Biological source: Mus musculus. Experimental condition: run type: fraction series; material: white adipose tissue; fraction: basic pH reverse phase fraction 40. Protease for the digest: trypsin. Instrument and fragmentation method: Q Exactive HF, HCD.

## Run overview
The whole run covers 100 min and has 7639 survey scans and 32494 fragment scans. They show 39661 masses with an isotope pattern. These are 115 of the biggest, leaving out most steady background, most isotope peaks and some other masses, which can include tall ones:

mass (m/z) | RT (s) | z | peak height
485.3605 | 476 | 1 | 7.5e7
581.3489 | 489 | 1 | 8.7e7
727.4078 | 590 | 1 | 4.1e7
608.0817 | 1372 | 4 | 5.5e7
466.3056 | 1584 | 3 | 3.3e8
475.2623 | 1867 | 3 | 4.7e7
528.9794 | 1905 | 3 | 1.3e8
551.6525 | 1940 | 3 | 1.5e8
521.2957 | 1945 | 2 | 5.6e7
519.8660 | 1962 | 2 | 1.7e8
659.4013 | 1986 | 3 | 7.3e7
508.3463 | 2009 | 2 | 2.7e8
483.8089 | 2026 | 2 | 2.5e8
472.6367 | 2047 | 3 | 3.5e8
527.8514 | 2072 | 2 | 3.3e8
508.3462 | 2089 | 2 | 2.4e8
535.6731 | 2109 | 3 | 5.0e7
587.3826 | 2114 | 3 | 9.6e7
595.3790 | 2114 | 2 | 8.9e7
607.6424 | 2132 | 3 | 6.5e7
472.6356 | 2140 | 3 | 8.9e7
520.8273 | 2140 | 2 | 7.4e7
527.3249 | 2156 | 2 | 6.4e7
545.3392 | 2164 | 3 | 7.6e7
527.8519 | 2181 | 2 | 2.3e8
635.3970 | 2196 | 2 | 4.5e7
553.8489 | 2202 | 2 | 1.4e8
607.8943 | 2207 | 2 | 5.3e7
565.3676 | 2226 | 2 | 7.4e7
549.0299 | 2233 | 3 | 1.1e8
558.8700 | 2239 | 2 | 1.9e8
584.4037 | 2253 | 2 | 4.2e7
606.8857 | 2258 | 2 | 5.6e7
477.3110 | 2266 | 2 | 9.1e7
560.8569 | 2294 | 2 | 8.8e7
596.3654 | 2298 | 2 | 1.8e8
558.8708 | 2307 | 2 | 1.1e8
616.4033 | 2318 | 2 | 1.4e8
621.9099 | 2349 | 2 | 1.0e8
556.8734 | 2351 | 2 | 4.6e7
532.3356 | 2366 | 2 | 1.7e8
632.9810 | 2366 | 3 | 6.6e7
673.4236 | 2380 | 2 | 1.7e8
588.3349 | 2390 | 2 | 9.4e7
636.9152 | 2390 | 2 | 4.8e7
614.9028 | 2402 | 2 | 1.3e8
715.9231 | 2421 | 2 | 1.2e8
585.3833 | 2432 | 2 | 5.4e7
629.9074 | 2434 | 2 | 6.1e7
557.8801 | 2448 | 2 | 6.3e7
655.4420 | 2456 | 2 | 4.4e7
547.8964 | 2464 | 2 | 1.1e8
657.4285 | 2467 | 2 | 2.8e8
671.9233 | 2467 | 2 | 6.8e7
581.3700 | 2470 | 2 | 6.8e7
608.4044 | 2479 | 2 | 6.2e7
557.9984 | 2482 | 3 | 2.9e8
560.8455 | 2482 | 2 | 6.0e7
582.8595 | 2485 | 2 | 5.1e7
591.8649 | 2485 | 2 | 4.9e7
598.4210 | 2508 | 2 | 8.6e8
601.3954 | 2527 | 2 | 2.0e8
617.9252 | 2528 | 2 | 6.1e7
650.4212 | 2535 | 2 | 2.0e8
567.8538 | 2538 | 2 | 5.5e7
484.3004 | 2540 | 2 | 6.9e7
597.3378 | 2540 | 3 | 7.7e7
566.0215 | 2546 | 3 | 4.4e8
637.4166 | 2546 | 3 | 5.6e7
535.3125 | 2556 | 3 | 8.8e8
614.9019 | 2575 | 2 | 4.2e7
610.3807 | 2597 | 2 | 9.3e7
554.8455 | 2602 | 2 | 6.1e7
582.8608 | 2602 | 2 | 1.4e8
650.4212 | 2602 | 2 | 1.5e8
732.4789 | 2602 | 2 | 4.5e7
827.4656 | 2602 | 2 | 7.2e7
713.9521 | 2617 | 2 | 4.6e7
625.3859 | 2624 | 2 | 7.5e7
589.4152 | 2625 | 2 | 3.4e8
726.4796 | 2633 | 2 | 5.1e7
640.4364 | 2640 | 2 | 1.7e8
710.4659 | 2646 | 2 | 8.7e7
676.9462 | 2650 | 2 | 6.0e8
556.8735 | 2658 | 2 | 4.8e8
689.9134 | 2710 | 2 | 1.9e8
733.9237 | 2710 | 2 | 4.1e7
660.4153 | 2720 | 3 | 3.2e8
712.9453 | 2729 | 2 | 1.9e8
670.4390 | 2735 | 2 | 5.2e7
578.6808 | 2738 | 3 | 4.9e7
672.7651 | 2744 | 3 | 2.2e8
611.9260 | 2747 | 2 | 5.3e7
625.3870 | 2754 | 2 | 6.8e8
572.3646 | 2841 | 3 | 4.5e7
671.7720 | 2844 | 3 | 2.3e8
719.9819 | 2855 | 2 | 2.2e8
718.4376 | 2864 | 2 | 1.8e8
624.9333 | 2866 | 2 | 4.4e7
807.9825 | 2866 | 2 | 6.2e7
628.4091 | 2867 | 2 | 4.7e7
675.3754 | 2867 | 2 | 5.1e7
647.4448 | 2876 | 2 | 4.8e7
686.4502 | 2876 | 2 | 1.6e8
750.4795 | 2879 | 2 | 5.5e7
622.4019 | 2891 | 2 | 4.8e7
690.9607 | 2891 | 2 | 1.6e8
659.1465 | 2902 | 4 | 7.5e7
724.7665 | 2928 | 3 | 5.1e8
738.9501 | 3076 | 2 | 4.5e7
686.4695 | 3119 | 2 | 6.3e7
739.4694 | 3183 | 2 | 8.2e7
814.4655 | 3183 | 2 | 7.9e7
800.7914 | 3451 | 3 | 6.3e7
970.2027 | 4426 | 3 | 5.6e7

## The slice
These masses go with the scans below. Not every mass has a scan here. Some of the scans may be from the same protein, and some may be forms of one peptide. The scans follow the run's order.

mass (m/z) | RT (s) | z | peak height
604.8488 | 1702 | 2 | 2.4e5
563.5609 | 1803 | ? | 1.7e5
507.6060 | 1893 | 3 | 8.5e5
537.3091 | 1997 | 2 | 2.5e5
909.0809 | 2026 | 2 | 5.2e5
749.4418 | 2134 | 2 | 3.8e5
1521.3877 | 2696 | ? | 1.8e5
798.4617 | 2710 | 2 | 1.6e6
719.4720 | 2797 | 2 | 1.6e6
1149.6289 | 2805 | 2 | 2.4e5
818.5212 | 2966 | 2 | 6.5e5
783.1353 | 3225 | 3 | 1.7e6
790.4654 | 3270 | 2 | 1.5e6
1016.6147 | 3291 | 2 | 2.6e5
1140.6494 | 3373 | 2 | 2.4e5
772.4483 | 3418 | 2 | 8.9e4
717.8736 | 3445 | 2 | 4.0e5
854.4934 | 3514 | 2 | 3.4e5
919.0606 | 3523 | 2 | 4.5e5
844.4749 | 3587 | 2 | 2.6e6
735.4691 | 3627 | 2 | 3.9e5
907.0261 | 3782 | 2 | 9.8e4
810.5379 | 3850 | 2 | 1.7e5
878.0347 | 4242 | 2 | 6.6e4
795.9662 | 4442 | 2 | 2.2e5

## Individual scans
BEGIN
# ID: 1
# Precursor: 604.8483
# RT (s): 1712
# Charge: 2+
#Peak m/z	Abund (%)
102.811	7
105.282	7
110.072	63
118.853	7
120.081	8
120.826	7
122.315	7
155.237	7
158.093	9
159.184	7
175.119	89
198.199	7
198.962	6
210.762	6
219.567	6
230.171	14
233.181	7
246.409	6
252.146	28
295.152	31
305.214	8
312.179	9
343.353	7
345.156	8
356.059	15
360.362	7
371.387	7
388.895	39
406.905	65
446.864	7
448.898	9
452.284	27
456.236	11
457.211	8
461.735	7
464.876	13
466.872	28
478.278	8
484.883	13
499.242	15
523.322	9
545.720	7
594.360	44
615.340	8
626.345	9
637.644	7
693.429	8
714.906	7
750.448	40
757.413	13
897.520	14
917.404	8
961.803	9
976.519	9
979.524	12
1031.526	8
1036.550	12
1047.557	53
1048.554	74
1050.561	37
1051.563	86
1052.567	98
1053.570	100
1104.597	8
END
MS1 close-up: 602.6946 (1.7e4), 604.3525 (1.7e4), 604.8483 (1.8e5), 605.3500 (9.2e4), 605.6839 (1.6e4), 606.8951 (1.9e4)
Ion assignments: 175.12 (y(1)), 312.18 (y(2)), 615.34 (y(5)), 757.41 (y(7)), 452.28 (b(1)), 523.32 (b(2)), 594.36 (b(3)), 693.43 (b(4)), 750.45 (b(5)), 897.52 (b(6)), 158.09 (y(1)-NH3), 295.15 (y(2)-NH3), 499.24 (y(4)-NH3), 110.07 (imm(H)), 120.08 (imm(F)), 305.21 (cleaved tag)
Best hit: [+304.2071]-FAAVGFHR
How sure: 0.99
From: 17-beta-hydroxysteroid dehydrogenase 13 (Hsd17b13, Q8VCR2) (or a close relative)

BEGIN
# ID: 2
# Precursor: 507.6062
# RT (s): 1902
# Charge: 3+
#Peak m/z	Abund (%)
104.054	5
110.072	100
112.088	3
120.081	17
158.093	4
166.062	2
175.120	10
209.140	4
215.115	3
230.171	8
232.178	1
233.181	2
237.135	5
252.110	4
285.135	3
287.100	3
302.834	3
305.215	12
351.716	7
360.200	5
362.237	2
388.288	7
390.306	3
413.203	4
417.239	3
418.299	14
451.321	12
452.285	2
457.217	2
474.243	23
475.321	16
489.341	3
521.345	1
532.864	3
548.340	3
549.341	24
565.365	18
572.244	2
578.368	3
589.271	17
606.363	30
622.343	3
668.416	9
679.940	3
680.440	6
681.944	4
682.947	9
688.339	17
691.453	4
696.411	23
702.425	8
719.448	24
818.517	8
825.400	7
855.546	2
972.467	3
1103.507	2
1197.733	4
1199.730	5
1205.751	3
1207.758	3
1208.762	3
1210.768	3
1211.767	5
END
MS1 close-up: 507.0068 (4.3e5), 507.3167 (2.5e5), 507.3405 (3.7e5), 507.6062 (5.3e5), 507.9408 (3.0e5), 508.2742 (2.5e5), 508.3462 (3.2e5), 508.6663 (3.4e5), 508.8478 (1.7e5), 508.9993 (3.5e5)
Ion assignments: 175.12 (y(1)), 360.20 (y(4)), 474.24 (y(5)), 589.27 (y(6)), 688.34 (y(7)), 825.40 (y(8)), 413.20 (y(8)++), 972.47 (y(9)), 1103.51 (y(10)), 418.30 (b(1)), 549.34 (b(2)), 696.41 (b(3)), 417.24 (b(4)++), 158.09 (y(1)-NH3), 215.12 (y(2)-NH3), 457.22 (y(5)-NH3), 572.24 (y(6)-NH3), 390.31 (a(1)), 521.35 (a(2)), 668.42 (a(3)), 209.14 (HV-CO internal), 237.14 (HV internal), 285.14 (FH internal), 287.10 (DNG internal), 104.05 (imm(M)), 110.07 (imm(H)), 112.09 (imm(R-NH3)), 120.08 (imm(F)), 305.22 (cleaved tag)
Best hit: [+304.2071]-LMFHVDNGAGR
How sure: 0.99
From: Laminin subunit alpha-2 (Lama2, Q60675)
Another precursor seems to contribute: [+304.2071]-GLMLVHNK[+304.2071], 3+, precursor 507.32. Ions: 451.32 (y(1)), 475.32 (b(2)), 565.37 (y(2)), 606.36 (b(3)), 702.43 (y(3)), 719.45 (b(4)), 818.52 (b(5))

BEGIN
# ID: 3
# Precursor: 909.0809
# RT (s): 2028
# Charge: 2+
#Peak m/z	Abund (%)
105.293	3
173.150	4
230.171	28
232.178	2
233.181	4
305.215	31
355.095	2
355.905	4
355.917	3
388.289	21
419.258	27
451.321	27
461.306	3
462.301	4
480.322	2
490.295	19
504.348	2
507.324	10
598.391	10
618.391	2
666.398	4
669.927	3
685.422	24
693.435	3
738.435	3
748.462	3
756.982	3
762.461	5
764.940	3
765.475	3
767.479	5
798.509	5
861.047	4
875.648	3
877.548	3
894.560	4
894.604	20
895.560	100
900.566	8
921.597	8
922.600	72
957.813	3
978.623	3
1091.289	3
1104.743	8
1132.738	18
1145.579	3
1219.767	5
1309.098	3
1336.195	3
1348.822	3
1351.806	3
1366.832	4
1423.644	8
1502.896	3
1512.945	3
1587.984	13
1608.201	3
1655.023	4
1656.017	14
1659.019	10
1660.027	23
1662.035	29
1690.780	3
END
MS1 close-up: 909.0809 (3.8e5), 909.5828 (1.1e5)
Ion assignments: 451.32 (y(1)), 598.39 (y(2)), 685.42 (y(3)), 798.51 (y(4)), 895.56 (y(5)), 419.26 (b(1)), 490.30 (b(2)), 922.60 (b(3)), 1132.74 (b(5)), 1219.77 (b(6)), 1366.83 (b(7)), 877.55 (y(5)-H2O), 1348.82 (b(7)-H2O), 462.30 (a(2)), 894.60 (a(3)), 1104.74 (a(5)), 900.57 (precursor-NH3++), 504.35 (AK[+304.2071] internal), 305.22 (cleaved tag)
Best hit: [+304.2071]-NAK[+304.2071]PLSFK[+304.2071]
How sure: 0.99
From: Peptidyl-prolyl cis-trans isomerase FKBP3 (Fkbp3, Q62446)

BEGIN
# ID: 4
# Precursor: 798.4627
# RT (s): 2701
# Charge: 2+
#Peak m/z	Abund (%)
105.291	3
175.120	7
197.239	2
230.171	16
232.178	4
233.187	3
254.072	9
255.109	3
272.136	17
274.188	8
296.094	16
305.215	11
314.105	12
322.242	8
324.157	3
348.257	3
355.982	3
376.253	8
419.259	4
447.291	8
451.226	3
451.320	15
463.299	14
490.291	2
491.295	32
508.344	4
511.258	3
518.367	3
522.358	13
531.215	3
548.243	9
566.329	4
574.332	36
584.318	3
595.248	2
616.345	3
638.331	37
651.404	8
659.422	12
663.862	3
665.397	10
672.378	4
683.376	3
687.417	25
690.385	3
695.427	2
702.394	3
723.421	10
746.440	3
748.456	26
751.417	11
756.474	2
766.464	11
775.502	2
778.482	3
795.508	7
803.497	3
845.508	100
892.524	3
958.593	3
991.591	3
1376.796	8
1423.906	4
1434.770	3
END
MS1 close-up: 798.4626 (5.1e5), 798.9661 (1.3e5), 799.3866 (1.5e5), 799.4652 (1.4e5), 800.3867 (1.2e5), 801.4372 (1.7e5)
Ion assignments: 451.32 (y(1)), 522.36 (y(2)), 651.40 (y(3)), 748.46 (y(4)), 845.51 (y(5)), 958.59 (y(6)), 491.30 (b(1)), 638.33 (b(2)), 751.42 (b(3)), 574.33 (b(2)-CH4SO), 687.42 (b(3)-CH4SO), 463.30 (a(1)), 723.42 (a(3)), 766.46 (precursor-CH4SO++), 324.16 (PPE internal), 305.22 (cleaved tag)
Best hit: [+304.2071]-WM[+15.9949]IPPEAK[+304.2071]
How sure: 0.99
From: Isocitrate dehydrogenase [NAD] subunit alpha, mitochondrial (Idh3a, Q9D6R2)

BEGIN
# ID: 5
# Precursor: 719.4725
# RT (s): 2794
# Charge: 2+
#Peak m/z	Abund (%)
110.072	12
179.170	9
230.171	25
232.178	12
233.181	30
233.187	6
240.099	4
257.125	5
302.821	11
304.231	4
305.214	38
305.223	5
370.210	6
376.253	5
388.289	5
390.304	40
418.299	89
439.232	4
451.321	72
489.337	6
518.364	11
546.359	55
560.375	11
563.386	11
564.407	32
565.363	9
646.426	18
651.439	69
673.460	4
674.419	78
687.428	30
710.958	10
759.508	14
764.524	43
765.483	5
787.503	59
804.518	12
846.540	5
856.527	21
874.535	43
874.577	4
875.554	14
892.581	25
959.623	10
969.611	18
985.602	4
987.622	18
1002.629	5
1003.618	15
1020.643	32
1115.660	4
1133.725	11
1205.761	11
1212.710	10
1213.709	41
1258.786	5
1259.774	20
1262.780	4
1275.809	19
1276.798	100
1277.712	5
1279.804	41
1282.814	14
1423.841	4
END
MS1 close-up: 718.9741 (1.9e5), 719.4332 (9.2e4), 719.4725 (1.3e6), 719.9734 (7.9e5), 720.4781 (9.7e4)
Ion assignments: 451.32 (y(1)), 564.41 (y(2)), 651.44 (y(3)), 764.52 (y(4)), 892.58 (y(5)), 1020.64 (y(6)), 418.30 (b(1)), 546.36 (b(2)), 674.42 (b(3)), 787.50 (b(4)), 874.54 (b(5)), 987.62 (b(6)), 874.58 (y(5)-H2O), 875.55 (y(5)-NH3), 1002.63 (y(6)-H2O), 1003.62 (y(6)-NH3), 856.53 (b(5)-H2O), 969.61 (b(6)-H2O), 390.30 (a(1)), 518.36 (a(2)), 646.43 (a(3)), 759.51 (a(4)), 846.54 (a(5)), 959.62 (a(6)), 710.96 (precursor-NH3++), 257.13 (QQ internal), 370.21 (QQL internal), 305.21 (cleaved tag)
Best hit: [+304.2071]-LQQLSLK[+304.2071]
How sure: 0.99
From: EMILIN-1 (Emilin1, Q99K41)
Another precursor seems to contribute: [+304.2071]-IAALTVGGK[+304.2071], 2+, precursor 719.47. Ions: 489.34 (b(2)), 560.38 (b(3)), 565.36 (y(3)), 673.46 (b(4)), 765.48 (y(5))

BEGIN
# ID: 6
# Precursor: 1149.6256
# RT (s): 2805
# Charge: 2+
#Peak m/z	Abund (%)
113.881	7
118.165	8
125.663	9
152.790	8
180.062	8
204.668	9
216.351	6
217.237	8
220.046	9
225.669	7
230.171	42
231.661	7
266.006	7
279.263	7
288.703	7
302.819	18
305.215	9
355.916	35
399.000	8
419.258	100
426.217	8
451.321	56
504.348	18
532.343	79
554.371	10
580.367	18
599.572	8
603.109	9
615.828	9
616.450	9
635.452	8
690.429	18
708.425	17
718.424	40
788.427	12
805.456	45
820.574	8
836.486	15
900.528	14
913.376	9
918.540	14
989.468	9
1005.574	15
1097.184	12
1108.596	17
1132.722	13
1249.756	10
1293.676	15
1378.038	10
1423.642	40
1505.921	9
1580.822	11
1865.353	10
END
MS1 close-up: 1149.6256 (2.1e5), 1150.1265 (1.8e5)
Ion assignments: 451.32 (y(1)), 580.37 (y(2)), 708.43 (y(3)), 836.49 (y(4)), 1108.60 (y(7)), 1293.68 (y(9)), 1580.82 (y(12)), 419.26 (b(1)), 532.34 (b(2)), 718.42 (b(3)), 805.46 (b(4)), 918.54 (b(5)), 1005.57 (b(6)), 788.43 (b(4)-NH3), 900.53 (b(5)-H2O), 504.35 (a(2)), 690.43 (a(3)), 305.22 (cleaved tag)
Best hit: [+304.2071]-NLWSLSGQGTNQQEK[+304.2071]
How sure: 0.99
From: Protein mono-ADP-ribosyltransferase PARP9 (Parp9, Q8CAS9)

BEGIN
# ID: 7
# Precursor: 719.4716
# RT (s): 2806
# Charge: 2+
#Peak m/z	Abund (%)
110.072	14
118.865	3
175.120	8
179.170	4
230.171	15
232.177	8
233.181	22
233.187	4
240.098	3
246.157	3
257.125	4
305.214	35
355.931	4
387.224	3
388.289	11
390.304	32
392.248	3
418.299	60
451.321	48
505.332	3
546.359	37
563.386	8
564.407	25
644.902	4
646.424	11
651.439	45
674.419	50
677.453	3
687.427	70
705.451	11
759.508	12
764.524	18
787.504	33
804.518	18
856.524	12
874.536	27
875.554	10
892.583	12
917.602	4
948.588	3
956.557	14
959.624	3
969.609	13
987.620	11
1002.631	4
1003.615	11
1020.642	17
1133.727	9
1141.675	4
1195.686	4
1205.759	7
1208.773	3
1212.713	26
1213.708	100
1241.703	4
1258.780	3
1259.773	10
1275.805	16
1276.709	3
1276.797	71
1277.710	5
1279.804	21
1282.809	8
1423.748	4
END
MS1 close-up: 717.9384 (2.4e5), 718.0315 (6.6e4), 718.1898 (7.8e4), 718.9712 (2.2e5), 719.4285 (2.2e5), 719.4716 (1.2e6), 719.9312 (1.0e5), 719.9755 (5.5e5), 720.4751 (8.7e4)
The same precursor as scan 5 and at about the same time. Shared peaks include scan 5's b(5), b(6), y(1), y(2), y(3), y(4), y(5) and y(6).
Ion assignments: 451.32 (y(1)), 564.41 (y(2)), 651.44 (y(3)), 764.52 (y(4)), 892.58 (y(5)), 1020.64 (y(6)), 418.30 (b(1)), 546.36 (b(2)), 674.42 (b(3)), 787.50 (b(4)), 874.54 (b(5)), 987.62 (b(6)), 875.55 (y(5)-NH3), 1002.63 (y(6)-H2O), 1003.62 (y(6)-NH3), 856.52 (b(5)-H2O), 969.61 (b(6)-H2O), 390.30 (a(1)), 646.42 (a(3)), 759.51 (a(4)), 959.62 (a(6)), 257.13 (QQ internal), 305.21 (cleaved tag)
Best hit: [+304.2071]-LQQLSLK[+304.2071]
How sure: 0.99
From: EMILIN-1 (Emilin1, Q99K41)

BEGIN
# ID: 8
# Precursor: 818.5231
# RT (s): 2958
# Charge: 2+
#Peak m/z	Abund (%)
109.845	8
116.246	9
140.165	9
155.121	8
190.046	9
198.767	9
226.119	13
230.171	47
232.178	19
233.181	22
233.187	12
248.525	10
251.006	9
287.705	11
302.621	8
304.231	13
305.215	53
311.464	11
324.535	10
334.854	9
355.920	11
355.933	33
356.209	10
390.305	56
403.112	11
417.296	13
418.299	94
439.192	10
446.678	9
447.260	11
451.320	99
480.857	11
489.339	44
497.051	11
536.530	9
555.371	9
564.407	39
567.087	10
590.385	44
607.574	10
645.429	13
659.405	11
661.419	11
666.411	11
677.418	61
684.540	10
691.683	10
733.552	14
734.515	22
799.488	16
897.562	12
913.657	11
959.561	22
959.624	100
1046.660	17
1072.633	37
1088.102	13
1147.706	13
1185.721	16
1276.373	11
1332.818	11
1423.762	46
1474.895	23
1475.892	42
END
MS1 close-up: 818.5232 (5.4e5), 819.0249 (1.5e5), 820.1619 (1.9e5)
Ion assignments: 451.32 (y(1)), 564.41 (y(2)), 734.52 (y(4)), 959.62 (y(6)), 1046.66 (y(7)), 1147.71 (y(8)), 418.30 (b(1)), 489.34 (b(2)), 590.39 (b(3)), 677.42 (b(4)), 959.56 (b(7)), 1072.63 (b(8)), 1185.72 (b(9)), 659.41 (b(4)-H2O), 390.31 (a(1)), 226.12 (PQ internal), 305.22 (cleaved tag)
Best hit: [+304.2071]-LATSPQGLLK[+304.2071]
How sure: 0.99
From: Laminin subunit alpha-2 (Lama2, Q60675)

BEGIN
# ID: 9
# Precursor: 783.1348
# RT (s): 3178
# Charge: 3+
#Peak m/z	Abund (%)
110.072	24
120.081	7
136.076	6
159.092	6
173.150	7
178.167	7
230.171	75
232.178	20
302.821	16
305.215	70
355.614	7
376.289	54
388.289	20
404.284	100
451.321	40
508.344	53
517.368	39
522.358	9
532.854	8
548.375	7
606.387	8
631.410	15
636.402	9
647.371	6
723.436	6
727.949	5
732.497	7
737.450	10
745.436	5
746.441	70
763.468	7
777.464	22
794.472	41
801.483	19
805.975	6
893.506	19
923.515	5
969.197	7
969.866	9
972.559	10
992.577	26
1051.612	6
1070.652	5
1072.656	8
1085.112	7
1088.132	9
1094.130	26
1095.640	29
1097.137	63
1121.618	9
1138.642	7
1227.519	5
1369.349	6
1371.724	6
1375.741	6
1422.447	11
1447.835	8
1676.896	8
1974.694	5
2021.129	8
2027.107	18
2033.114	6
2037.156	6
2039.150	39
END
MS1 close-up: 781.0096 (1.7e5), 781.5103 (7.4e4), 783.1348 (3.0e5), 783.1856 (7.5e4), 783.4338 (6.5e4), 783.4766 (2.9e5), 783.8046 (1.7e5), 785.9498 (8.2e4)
Ion assignments: 451.32 (y(1)), 508.34 (y(2)), 636.40 (y(3)), 737.45 (y(4)), 794.47 (y(5)), 727.95 (y(8)++), 801.48 (y(9)++), 972.56 (y(12)++), 404.28 (b(1)), 517.37 (b(2)), 631.41 (b(3)), 746.44 (b(4)), 893.51 (b(5)), 992.58 (b(6)), 1121.62 (b(7)), 777.46 (b(8)++), 805.98 (b(9)++), 376.29 (a(1)), 120.08 (imm(F)), 305.22 (cleaved tag)
Best hit: [+304.2071]-VINDFVEK[+304.2071]GTQGK[+304.2071]
How sure: 0.99
From: Alpha-1-antitrypsin 1-5 (Serpina1e, Q00898) (or a close relative)

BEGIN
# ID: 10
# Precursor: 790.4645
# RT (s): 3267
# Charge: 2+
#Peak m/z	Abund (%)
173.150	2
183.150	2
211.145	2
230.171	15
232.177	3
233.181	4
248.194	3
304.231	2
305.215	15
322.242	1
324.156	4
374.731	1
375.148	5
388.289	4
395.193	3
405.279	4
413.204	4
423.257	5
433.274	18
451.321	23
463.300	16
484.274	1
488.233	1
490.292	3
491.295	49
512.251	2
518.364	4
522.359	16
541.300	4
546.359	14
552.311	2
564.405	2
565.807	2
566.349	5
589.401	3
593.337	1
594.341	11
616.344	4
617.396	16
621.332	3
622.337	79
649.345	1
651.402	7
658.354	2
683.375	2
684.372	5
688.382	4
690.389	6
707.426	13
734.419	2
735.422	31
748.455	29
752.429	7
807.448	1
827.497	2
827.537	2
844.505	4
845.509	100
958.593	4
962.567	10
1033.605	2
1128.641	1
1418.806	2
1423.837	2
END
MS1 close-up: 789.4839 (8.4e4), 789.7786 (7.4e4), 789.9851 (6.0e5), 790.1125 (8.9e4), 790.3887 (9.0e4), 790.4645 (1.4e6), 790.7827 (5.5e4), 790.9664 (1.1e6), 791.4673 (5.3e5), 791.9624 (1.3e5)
Against scan 4, this peptide measures about 16.00 Da lighter. Recurring here: that scan's b(1), y(1), y(2), y(3), y(4), y(5) and y(6). Moved by the same mass: that scan's b(2) to 622.34, b(3) to 735.42.
Ion assignments: 451.32 (y(1)), 522.36 (y(2)), 651.40 (y(3)), 748.46 (y(4)), 374.73 (y(4)++), 845.51 (y(5)), 423.26 (y(5)++), 958.59 (y(6)), 491.30 (b(1)), 622.34 (b(2)), 735.42 (b(3)), 827.50 (y(5)-H2O), 463.30 (a(1)), 594.34 (a(2)), 707.43 (a(3)), 183.15 (IP-CO internal), 211.15 (IP internal), 324.16 (PPE internal), 395.19 (PPEA internal), 305.22 (cleaved tag)
Best hit: [+304.2071]-WMIPPEAK[+304.2071]
How sure: 0.99
From: Isocitrate dehydrogenase [NAD] subunit alpha, mitochondrial (Idh3a, Q9D6R2)
Another precursor seems to contribute: [+304.2071]-QLAPIWDK[+304.2071], 2+, precursor 789.98. Ions: 546.36 (b(2)), 566.35 (y(2)), 617.40 (b(3)), 752.43 (y(3)), 827.54 (b(5)), 962.57 (y(5)), 1033.61 (y(6)), 1128.64 (b(7))

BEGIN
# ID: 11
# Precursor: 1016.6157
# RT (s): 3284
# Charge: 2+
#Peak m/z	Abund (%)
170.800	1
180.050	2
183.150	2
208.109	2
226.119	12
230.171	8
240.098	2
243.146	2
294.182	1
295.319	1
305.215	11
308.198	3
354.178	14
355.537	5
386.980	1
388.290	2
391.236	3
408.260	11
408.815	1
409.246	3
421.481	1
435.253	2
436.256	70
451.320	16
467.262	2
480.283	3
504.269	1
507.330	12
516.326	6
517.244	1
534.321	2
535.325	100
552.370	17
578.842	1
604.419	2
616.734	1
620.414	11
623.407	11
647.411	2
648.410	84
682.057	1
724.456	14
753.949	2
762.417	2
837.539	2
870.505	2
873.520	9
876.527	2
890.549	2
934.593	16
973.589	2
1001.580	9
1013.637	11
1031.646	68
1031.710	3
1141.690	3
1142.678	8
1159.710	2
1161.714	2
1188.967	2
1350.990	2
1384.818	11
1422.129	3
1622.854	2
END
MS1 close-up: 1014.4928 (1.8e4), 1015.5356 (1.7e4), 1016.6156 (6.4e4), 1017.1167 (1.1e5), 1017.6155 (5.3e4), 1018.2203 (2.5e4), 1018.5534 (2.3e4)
Ion assignments: 451.32 (y(1)), 552.37 (y(2)), 623.41 (y(3)), 724.46 (y(4)), 837.54 (y(5)), 934.59 (y(6)), 1031.65 (y(7)), 516.33 (y(7)++), 1159.71 (y(8)), 1384.82 (y(10)), 436.26 (b(1)), 535.33 (b(2)), 648.41 (b(3)), 873.52 (b(5)), 1001.58 (b(6)), 1013.64 (y(7)-H2O), 1141.69 (y(8)-H2O), 1142.68 (y(8)-NH3), 408.26 (a(1)), 507.33 (a(2)), 620.41 (a(3)), 973.59 (a(6)), 226.12 (PQ internal), 308.20 (PPL internal), 354.18 (PQQ internal), 409.25 (PPLT internal), 467.26 (IPQQ internal), 480.28 (PPLTA internal), 305.22 (cleaved tag)
Best hit: [+304.2071]-MVIPQQPPLTATK[+304.2071]
How sure: 0.99
From: Lipoma-preferred partner homolog (Lpp, Q8BFW7)

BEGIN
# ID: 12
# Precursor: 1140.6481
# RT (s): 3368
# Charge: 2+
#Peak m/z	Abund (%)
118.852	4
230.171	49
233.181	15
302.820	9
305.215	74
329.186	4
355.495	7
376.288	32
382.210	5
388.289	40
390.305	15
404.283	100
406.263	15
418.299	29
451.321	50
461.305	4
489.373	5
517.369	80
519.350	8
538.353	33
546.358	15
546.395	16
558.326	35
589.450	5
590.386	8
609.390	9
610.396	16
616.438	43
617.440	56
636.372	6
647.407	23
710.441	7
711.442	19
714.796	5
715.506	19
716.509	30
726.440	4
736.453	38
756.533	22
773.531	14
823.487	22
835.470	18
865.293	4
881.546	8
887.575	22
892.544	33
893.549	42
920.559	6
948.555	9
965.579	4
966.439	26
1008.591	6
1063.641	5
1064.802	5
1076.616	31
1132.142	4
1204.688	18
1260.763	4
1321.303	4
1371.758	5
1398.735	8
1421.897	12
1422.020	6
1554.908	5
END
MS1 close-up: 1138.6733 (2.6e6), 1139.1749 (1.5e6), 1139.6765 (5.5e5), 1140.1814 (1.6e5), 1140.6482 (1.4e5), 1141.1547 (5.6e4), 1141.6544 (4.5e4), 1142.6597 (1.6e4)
Ion assignments: 451.32 (y(1)), 538.35 (y(2)), 736.45 (y(4)), 823.49 (y(5)), 1204.69 (y(9)), 406.26 (b(1)), 519.35 (b(2)), 590.39 (b(3)), 647.41 (b(4)), 835.47 (b(6)), 948.56 (b(7)), 1076.62 (b(8)), 920.56 (a(7)), 1132.14 (precursor-NH3++), 382.21 (PGNI internal), 305.22 (cleaved tag)
Best hit: [+304.2071]-TLAGMGLQPGNISPTSK[+304.2071]
How sure: 0.99
From: Protein kinase C eta type (Prkch, P23298)

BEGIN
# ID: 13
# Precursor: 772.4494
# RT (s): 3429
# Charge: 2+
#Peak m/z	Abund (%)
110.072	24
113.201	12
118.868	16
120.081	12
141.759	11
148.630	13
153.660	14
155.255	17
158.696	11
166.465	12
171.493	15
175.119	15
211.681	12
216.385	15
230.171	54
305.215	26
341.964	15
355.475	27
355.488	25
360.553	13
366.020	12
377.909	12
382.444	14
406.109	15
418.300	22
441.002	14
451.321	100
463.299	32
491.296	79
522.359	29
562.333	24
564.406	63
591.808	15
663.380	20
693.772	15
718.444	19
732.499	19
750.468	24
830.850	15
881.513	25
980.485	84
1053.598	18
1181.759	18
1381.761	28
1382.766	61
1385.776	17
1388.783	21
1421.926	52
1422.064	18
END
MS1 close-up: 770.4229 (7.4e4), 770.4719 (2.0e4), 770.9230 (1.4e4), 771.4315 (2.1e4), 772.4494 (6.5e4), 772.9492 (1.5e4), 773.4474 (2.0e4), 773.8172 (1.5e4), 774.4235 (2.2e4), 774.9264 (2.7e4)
Ion assignments: 451.32 (y(1)), 564.41 (y(2)), 750.47 (y(4)), 881.51 (y(5)), 1053.60 (y(7)), 491.30 (b(1)), 562.33 (b(2)), 663.38 (b(3)), 980.49 (b(6)), 463.30 (a(1)), 305.22 (cleaved tag)
Best hit: [+304.2071]-WATMADLK[+304.2071]
How sure: 0.99
From: Kinesin-like protein KIF1C (Kif1c, O35071)

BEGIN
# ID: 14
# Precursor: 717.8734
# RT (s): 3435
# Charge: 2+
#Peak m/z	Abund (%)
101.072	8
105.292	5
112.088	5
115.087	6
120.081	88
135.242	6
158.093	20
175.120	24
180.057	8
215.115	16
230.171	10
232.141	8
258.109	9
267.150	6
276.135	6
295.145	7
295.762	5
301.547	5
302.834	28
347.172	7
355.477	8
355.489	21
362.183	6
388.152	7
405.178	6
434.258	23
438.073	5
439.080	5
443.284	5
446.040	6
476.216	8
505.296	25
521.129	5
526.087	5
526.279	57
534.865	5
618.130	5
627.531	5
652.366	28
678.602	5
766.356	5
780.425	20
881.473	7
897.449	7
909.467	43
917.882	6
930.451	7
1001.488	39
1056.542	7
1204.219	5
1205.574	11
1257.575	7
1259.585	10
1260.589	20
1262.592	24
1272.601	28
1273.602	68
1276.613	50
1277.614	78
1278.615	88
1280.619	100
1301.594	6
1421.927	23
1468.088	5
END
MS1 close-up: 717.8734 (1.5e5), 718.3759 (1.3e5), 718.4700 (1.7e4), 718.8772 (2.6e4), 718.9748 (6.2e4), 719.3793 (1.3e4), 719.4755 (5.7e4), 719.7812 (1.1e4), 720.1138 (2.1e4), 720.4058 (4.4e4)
Ion assignments: 175.12 (y(1)), 232.14 (y(2)), 526.28 (y(4)), 930.45 (y(7)), 1001.49 (y(8)), 434.26 (b(1)), 505.30 (b(2)), 652.37 (b(3)), 780.43 (b(4)), 909.47 (b(5)), 1056.54 (b(6)), 158.09 (y(1)-NH3), 215.12 (y(2)-NH3), 362.18 (y(3)-NH3), 766.36 (y(6)-NH3), 881.47 (a(5)), 347.17 (AFQ internal), 405.18 (FQE internal), 476.22 (AFQE internal), 101.07 (imm(Q)), 112.09 (imm(R-NH3)), 120.08 (imm(F))
Best hit: [+304.2071]-EAFQEFFGR
How sure: 0.99
From: Serum amyloid A-1 protein (Saa1, P05366)

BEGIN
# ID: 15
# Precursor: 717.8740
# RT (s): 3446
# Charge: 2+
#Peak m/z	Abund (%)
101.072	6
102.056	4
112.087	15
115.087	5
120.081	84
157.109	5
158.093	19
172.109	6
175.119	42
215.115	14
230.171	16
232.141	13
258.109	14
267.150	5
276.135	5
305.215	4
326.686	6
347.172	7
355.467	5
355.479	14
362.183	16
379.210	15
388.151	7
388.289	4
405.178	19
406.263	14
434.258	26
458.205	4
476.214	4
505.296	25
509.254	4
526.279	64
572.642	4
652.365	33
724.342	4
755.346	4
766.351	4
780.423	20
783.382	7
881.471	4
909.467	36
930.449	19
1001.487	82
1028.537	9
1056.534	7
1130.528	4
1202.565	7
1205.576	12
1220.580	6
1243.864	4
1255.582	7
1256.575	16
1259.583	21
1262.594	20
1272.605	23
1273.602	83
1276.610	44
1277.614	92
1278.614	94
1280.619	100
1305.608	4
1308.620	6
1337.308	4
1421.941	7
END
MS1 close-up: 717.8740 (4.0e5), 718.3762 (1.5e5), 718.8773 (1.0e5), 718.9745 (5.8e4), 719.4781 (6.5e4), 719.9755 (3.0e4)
Same precursor as scan 14 and at about the same time. Shared peaks include scan 14's b(4), b(5), b(6), y(1), y(2), y(4), y(7) and y(8).
Ion assignments: 175.12 (y(1)), 232.14 (y(2)), 379.21 (y(3)), 526.28 (y(4)), 783.38 (y(6)), 930.45 (y(7)), 1001.49 (y(8)), 434.26 (b(1)), 505.30 (b(2)), 652.37 (b(3)), 780.42 (b(4)), 909.47 (b(5)), 1056.53 (b(6)), 157.11 (y(1)-H2O), 158.09 (y(1)-NH3), 215.12 (y(2)-NH3), 362.18 (y(3)-NH3), 509.25 (y(4)-NH3), 766.35 (y(6)-NH3), 406.26 (a(1)), 881.47 (a(5)), 1028.54 (a(6)), 258.11 (QE internal), 276.14 (FQ internal), 347.17 (AFQ internal), 405.18 (FQE internal), 476.21 (AFQE internal), 101.07 (imm(Q)), 102.06 (imm(E)), 112.09 (imm(R-NH3)), 120.08 (imm(F)), 305.22 (cleaved tag)
Best hit: [+304.2071]-EAFQEFFGR
How sure: 0.99
From: Serum amyloid A-1 protein (Saa1, P05366)

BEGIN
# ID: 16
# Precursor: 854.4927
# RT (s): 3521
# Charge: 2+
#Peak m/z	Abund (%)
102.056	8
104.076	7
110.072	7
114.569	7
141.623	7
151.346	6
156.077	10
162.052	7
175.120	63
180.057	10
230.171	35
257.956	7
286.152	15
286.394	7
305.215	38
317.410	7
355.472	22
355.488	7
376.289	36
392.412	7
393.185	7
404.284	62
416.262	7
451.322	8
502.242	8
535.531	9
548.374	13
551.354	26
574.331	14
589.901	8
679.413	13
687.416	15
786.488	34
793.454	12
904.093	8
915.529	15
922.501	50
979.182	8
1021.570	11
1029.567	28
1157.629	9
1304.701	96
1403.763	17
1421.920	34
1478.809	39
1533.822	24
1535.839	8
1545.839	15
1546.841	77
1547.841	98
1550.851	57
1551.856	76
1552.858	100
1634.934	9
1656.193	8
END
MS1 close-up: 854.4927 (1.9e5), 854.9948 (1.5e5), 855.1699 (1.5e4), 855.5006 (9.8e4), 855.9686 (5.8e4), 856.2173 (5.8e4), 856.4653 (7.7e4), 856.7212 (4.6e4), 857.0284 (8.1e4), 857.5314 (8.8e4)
Ion assignments: 175.12 (y(1)), 416.26 (y(3)), 574.33 (y(5)), 687.42 (y(6)), 786.49 (y(7)), 915.53 (y(8)), 1029.57 (y(9)), 1157.63 (y(10)), 1304.70 (y(11)), 404.28 (b(1)), 551.35 (b(2)), 679.41 (b(3)), 793.45 (b(4)), 922.50 (b(5)), 1021.57 (b(6)), 286.15 (y(2)-NH3), 376.29 (a(1)), 102.06 (imm(E)), 305.22 (cleaved tag)
Best hit: [+304.2071]-VFQNEVLGTLQR
How sure: 0.99
From: Translation initiation factor eIF2B subunit epsilon (Eif2b5, Q8CHW4)

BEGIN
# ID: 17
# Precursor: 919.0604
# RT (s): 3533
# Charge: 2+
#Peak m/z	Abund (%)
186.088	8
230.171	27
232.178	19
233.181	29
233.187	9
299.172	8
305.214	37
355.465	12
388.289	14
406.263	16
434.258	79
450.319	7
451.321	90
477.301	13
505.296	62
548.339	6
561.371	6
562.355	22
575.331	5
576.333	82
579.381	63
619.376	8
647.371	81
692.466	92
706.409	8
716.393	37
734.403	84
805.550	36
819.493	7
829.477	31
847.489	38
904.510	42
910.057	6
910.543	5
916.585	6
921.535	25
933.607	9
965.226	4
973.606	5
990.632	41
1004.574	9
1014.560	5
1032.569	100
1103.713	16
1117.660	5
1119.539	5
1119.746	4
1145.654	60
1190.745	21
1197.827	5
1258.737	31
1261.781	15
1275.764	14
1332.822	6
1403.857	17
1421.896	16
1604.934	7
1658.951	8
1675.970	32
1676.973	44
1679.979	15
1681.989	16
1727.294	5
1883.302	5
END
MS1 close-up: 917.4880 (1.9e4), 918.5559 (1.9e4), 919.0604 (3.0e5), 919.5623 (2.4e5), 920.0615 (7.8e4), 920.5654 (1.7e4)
Ion assignments: 451.32 (y(1)), 579.38 (y(2)), 692.47 (y(3)), 805.55 (y(4)), 933.61 (y(5)), 990.63 (y(6)), 1103.71 (y(7)), 1190.75 (y(8)), 1261.78 (y(9)), 1332.82 (y(10)), 1403.86 (y(11)), 434.26 (b(1)), 505.30 (b(2)), 576.33 (b(3)), 647.37 (b(4)), 734.40 (b(5)), 847.49 (b(6)), 904.51 (b(7)), 1032.57 (b(8)), 1145.65 (b(9)), 1258.74 (b(10)), 561.37 (y(2)-H2O), 562.36 (y(2)-NH3), 916.59 (y(5)-NH3), 973.61 (y(6)-NH3), 716.39 (b(5)-H2O), 829.48 (b(6)-H2O), 1014.56 (b(8)-H2O), 406.26 (a(1)), 477.30 (a(2)), 548.34 (a(3)), 619.38 (a(4)), 706.41 (a(5)), 819.49 (a(6)), 1004.57 (a(8)), 1117.66 (a(9)), 910.06 (precursor-H2O++), 910.54 (precursor-NH3++), 186.09 (GQ internal), 299.17 (LGQ internal), 305.21 (cleaved tag)
Best hit: [+304.2071]-EAAASLGQILQK[+304.2071]
How sure: 0.99
From: SUN domain-containing protein 2 (Sun2, Q8BJS4)

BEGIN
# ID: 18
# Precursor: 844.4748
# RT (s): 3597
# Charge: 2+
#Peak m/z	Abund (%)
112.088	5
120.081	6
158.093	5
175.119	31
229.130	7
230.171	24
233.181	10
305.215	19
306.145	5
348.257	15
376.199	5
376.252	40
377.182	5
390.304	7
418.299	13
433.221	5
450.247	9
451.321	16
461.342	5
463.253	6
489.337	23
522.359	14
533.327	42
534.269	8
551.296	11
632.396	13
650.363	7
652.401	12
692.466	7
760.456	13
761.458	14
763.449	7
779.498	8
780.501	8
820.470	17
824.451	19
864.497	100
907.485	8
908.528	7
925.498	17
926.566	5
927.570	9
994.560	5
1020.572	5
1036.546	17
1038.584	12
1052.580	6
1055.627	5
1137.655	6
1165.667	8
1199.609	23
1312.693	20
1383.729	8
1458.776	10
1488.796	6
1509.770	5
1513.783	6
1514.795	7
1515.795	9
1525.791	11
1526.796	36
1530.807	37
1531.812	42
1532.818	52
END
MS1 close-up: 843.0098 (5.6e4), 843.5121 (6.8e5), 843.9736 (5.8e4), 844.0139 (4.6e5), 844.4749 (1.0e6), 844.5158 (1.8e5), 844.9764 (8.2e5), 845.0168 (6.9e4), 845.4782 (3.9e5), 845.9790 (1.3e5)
Ion assignments: 175.12 (y(1)), 450.25 (y(4)), 551.30 (y(5)), 650.36 (y(6)), 763.45 (y(7)), 864.50 (y(8)), 1036.55 (y(10)), 1199.61 (y(11)), 1312.69 (y(12)), 376.25 (b(1)), 489.34 (b(2)), 652.40 (b(3)), 824.45 (b(5)), 925.50 (b(6)), 1038.58 (b(7)), 1137.66 (b(8)), 158.09 (y(1)-NH3), 229.13 (y(2)-NH3), 376.20 (y(3)-NH3), 433.22 (y(4)-NH3), 534.27 (y(5)-NH3), 907.49 (b(6)-H2O), 1020.57 (b(7)-H2O), 348.26 (a(1)), 461.34 (a(2)), 306.15 (TGF internal), 377.18 (TGFA internal), 112.09 (imm(R-NH3)), 120.08 (imm(F)), 305.22 (cleaved tag)
Best hit: [+304.2071]-ALYGDTLVTGFAR
How sure: 0.99
From: Methylcrotonoyl-CoA carboxylase beta chain, mitochondrial (Mccc2, Q3ULD5)
Another precursor seems to contribute: [+304.2071]-LDVQFSGLAK[+304.2071], 2+, precursor 843.51. Ions: 451.32 (y(1)), 522.36 (y(2)), 533.33 (b(2)), 632.40 (b(3)), 692.47 (y(4)), 760.46 (b(4)), 779.50 (y(5)), 926.57 (y(6)), 994.56 (b(6))

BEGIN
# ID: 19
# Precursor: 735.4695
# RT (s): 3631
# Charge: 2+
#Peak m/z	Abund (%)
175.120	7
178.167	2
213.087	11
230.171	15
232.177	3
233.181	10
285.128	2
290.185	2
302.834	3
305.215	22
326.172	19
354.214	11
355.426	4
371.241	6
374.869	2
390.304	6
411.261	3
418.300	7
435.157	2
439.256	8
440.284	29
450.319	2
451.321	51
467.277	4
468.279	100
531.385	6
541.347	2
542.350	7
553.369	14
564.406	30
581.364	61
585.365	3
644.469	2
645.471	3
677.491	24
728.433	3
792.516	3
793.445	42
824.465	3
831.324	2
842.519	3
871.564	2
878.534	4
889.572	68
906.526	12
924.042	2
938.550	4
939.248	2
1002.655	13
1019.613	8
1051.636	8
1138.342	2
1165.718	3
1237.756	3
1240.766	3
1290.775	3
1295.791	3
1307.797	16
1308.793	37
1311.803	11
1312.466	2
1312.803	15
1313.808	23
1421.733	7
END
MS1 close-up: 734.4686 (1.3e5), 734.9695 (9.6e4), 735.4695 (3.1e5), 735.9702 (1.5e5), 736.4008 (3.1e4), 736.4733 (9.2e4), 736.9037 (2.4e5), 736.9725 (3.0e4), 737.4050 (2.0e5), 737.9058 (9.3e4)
Ion assignments: 451.32 (y(1)), 564.41 (y(2)), 677.49 (y(3)), 792.52 (y(4)), 889.57 (y(5)), 1002.66 (y(6)), 468.28 (b(1)), 581.36 (b(2)), 793.45 (b(4)), 906.53 (b(5)), 1019.61 (b(6)), 871.56 (y(5)-H2O), 440.28 (a(1)), 553.37 (a(2)), 878.53 (a(5)), 213.09 (PD internal), 326.17 (LPD internal), 439.26 (LPDI internal), 305.22 (cleaved tag)
Best hit: [+304.2071]-YLPDIIK[+304.2071]
How sure: 0.99
From: Protein phosphatase 1G (Ppm1g, Q61074)
Another precursor seems to contribute: [+304.2071]-ILLGPEGIPVR, 2+, precursor 734.47. Ions: 175.12 (y(1)), 371.24 (y(3)), 531.39 (b(2)), 541.35 (y(5)), 644.47 (b(3)), 824.47 (y(8))

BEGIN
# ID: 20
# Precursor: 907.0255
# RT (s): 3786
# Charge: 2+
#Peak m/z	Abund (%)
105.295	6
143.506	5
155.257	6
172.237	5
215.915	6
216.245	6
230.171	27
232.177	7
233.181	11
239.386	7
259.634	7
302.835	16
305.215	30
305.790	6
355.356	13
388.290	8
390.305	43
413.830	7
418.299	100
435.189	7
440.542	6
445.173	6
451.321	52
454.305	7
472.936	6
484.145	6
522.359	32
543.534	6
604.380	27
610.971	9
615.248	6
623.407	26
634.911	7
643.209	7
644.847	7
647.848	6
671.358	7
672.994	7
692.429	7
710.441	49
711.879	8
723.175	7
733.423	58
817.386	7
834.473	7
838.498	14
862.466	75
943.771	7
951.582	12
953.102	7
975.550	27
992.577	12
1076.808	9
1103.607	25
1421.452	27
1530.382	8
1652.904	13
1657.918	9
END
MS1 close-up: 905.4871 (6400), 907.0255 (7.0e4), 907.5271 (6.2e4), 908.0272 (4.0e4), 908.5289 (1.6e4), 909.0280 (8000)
Ion assignments: 451.32 (y(1)), 522.36 (y(2)), 623.41 (y(3)), 710.44 (y(4)), 838.50 (y(5)), 951.58 (y(6)), 418.30 (b(1)), 604.38 (b(2)), 733.42 (b(3)), 862.47 (b(4)), 975.55 (b(5)), 1103.61 (b(6)), 692.43 (y(4)-H2O), 390.31 (a(1)), 834.47 (a(4)), 445.17 (WEE internal), 305.22 (cleaved tag)
Best hit: [+304.2071]-LWEELQSTAK[+304.2071]
How sure: 0.99
From: Spectrin beta chain, erythrocytic (Sptb, P15508)

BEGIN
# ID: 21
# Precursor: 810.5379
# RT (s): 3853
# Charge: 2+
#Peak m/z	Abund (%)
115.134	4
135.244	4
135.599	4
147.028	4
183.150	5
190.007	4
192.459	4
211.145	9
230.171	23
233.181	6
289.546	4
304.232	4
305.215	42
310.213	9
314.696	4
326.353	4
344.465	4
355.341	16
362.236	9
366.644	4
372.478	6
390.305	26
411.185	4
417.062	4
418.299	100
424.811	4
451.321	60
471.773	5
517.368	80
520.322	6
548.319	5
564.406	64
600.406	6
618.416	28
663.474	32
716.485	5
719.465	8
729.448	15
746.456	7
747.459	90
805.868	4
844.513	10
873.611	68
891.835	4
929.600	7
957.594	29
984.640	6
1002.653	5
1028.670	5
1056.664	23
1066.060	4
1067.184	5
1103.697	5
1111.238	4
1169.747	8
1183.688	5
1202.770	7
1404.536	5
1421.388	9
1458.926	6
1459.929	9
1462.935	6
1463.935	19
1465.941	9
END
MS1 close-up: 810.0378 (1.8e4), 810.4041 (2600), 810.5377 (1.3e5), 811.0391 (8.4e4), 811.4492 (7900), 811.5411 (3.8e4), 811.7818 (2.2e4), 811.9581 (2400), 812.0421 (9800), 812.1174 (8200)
Ion assignments: 451.32 (y(1)), 564.41 (y(2)), 663.47 (y(3)), 873.61 (y(5)), 1002.65 (y(6)), 1103.70 (y(7)), 1202.77 (y(8)), 418.30 (b(1)), 517.37 (b(2)), 618.42 (b(3)), 747.46 (b(4)), 844.51 (b(5)), 957.59 (b(6)), 1056.66 (b(7)), 1169.75 (b(8)), 984.64 (y(6)-H2O), 600.41 (b(3)-H2O), 729.45 (b(4)-H2O), 390.31 (a(1)), 719.47 (a(4)), 929.60 (a(6)), 1028.67 (a(7)), 183.15 (PL-CO internal), 211.15 (PL internal), 310.21 (PLV internal), 305.22 (cleaved tag)
Best hit: [+304.2071]-LVTEPLVLK[+304.2071]
How sure: 0.99
From: Kinesin-like protein KIF1C (Kif1c, O35071)

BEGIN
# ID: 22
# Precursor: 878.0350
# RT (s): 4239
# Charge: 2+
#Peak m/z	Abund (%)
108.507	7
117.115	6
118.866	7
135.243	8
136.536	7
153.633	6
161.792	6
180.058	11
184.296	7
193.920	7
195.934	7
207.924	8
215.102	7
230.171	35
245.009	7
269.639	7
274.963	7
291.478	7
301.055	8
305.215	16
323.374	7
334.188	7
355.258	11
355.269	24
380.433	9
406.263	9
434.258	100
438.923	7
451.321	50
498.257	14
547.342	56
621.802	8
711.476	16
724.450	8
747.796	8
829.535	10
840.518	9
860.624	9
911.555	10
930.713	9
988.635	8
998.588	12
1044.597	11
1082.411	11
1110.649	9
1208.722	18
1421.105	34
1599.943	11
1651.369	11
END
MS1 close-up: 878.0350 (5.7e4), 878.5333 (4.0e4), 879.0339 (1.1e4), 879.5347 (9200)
Ion assignments: 451.32 (y(1)), 711.48 (y(3)), 840.52 (y(4)), 911.56 (y(5)), 998.59 (y(6)), 1208.72 (y(8)), 434.26 (b(1)), 547.34 (b(2)), 1044.60 (b(7)), 406.26 (a(1)), 498.26 (PLSAE internal), 305.22 (cleaved tag)
Best hit: [+304.2071]-ELPLSAEFLK[+304.2071]
How sure: 0.99
From: tRNA (32-2'-O)-methyltransferase regulator THADA (Thada, A8C756)

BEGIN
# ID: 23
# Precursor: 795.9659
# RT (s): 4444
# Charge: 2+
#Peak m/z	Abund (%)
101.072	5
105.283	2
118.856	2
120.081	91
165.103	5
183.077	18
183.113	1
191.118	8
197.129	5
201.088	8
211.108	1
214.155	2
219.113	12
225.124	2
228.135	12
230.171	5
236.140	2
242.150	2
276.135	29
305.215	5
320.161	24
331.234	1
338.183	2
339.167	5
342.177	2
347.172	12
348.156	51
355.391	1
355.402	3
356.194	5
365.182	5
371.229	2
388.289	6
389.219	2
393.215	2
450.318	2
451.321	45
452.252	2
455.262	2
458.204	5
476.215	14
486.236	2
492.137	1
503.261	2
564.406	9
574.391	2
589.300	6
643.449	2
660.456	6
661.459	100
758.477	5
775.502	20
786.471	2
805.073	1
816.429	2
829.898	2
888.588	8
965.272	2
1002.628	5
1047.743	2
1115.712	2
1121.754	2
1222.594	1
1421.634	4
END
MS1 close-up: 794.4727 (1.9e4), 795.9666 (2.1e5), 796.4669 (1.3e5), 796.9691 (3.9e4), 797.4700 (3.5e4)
Ion assignments: 451.32 (y(1)), 564.41 (y(2)), 661.46 (y(3)), 775.50 (y(4)), 888.59 (y(5)), 1002.63 (y(6)), 1115.71 (y(7)), 201.09 (b(2)), 348.16 (b(3)), 476.22 (b(4)), 589.30 (b(5)), 816.43 (b(7)), 643.45 (y(3)-H2O), 758.48 (y(4)-NH3), 183.08 (b(2)-H2O), 458.20 (b(4)-H2O), 320.16 (a(3)), 191.12 (AF-CO internal), 214.16 (QI-CO internal), 219.11 (AF internal), 228.14 (IN internal), 242.15 (QI internal), 276.14 (FQ internal), 342.18 (NLN internal), 347.17 (AFQ internal), 356.19 (QIN internal), 389.22 (FQI internal), 455.26 (INLN internal), 503.26 (FQIN internal), 101.07 (imm(Q)), 120.08 (imm(F)), 305.22 (cleaved tag)
Best hit: [+42.0106]-SAFQINLNPLK[+304.2071]
How sure: 0.99
From: Synaptophysin-like protein 1 (Sypl1, O09117)

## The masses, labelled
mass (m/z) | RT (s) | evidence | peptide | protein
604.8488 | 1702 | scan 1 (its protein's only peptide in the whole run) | [+304.2071]-FAAVGFHR | Hsd17b13 (or a close relative) (rests on one peptide)
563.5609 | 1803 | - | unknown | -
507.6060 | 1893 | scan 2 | [+304.2071]-LMFHVDNGAGR | Lama2
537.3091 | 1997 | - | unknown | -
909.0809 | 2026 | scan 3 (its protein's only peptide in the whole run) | [+304.2071]-NAK[+304.2071]PLSFK[+304.2071] | Fkbp3 (rests on one peptide)
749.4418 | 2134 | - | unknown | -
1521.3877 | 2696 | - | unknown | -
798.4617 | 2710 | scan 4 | [+304.2071]-WM[+15.9949]IPPEAK[+304.2071] | Idh3a
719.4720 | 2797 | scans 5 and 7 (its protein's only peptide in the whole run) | [+304.2071]-LQQLSLK[+304.2071] | Emilin1 (rests on one peptide)
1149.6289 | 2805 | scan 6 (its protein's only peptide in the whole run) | [+304.2071]-NLWSLSGQGTNQQEK[+304.2071] | Parp9 (rests on one peptide)
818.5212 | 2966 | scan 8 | [+304.2071]-LATSPQGLLK[+304.2071] | Lama2
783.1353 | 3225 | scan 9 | [+304.2071]-VINDFVEK[+304.2071]GTQGK[+304.2071] | Serpina1e (or a close relative)
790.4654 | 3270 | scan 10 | [+304.2071]-WMIPPEAK[+304.2071] | Idh3a
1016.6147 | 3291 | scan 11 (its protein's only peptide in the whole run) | [+304.2071]-MVIPQQPPLTATK[+304.2071] | Lpp (rests on one peptide)
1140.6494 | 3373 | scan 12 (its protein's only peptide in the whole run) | [+304.2071]-TLAGMGLQPGNISPTSK[+304.2071] | Prkch (rests on one peptide)
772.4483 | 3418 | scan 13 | [+304.2071]-WATMADLK[+304.2071] | Kif1c
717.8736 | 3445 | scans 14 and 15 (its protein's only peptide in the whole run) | [+304.2071]-EAFQEFFGR | Saa1 (rests on one peptide)
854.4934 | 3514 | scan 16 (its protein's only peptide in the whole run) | [+304.2071]-VFQNEVLGTLQR | Eif2b5 (rests on one peptide)
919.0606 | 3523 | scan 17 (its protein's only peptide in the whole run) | [+304.2071]-EAAASLGQILQK[+304.2071] | Sun2 (rests on one peptide)
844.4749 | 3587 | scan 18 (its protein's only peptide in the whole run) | [+304.2071]-ALYGDTLVTGFAR | Mccc2 (rests on one peptide)
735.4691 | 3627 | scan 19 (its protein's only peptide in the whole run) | [+304.2071]-YLPDIIK[+304.2071] | Ppm1g (rests on one peptide)
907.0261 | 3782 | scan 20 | [+304.2071]-LWEELQSTAK[+304.2071] | Sptb
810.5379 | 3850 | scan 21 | [+304.2071]-LVTEPLVLK[+304.2071] | Kif1c
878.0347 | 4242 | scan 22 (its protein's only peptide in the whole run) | [+304.2071]-ELPLSAEFLK[+304.2071] | Thada (rests on one peptide)
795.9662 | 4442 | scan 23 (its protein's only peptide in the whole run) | [+42.0106]-SAFQINLNPLK[+304.2071] | Sypl1 (rests on one peptide)

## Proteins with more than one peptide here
- Scans 2 and 8: 2 peptides of Laminin subunit alpha-2 (Lama2, Q60675). These scans cover residues 1951-1960 and 2993-3003 of its 3118 residues.
- Scans 13 and 21: 2 peptides of Kinesin-like protein KIF1C (Kif1c, O35071). These scans cover residues 574-582 and 741-748 of its 1100 residues.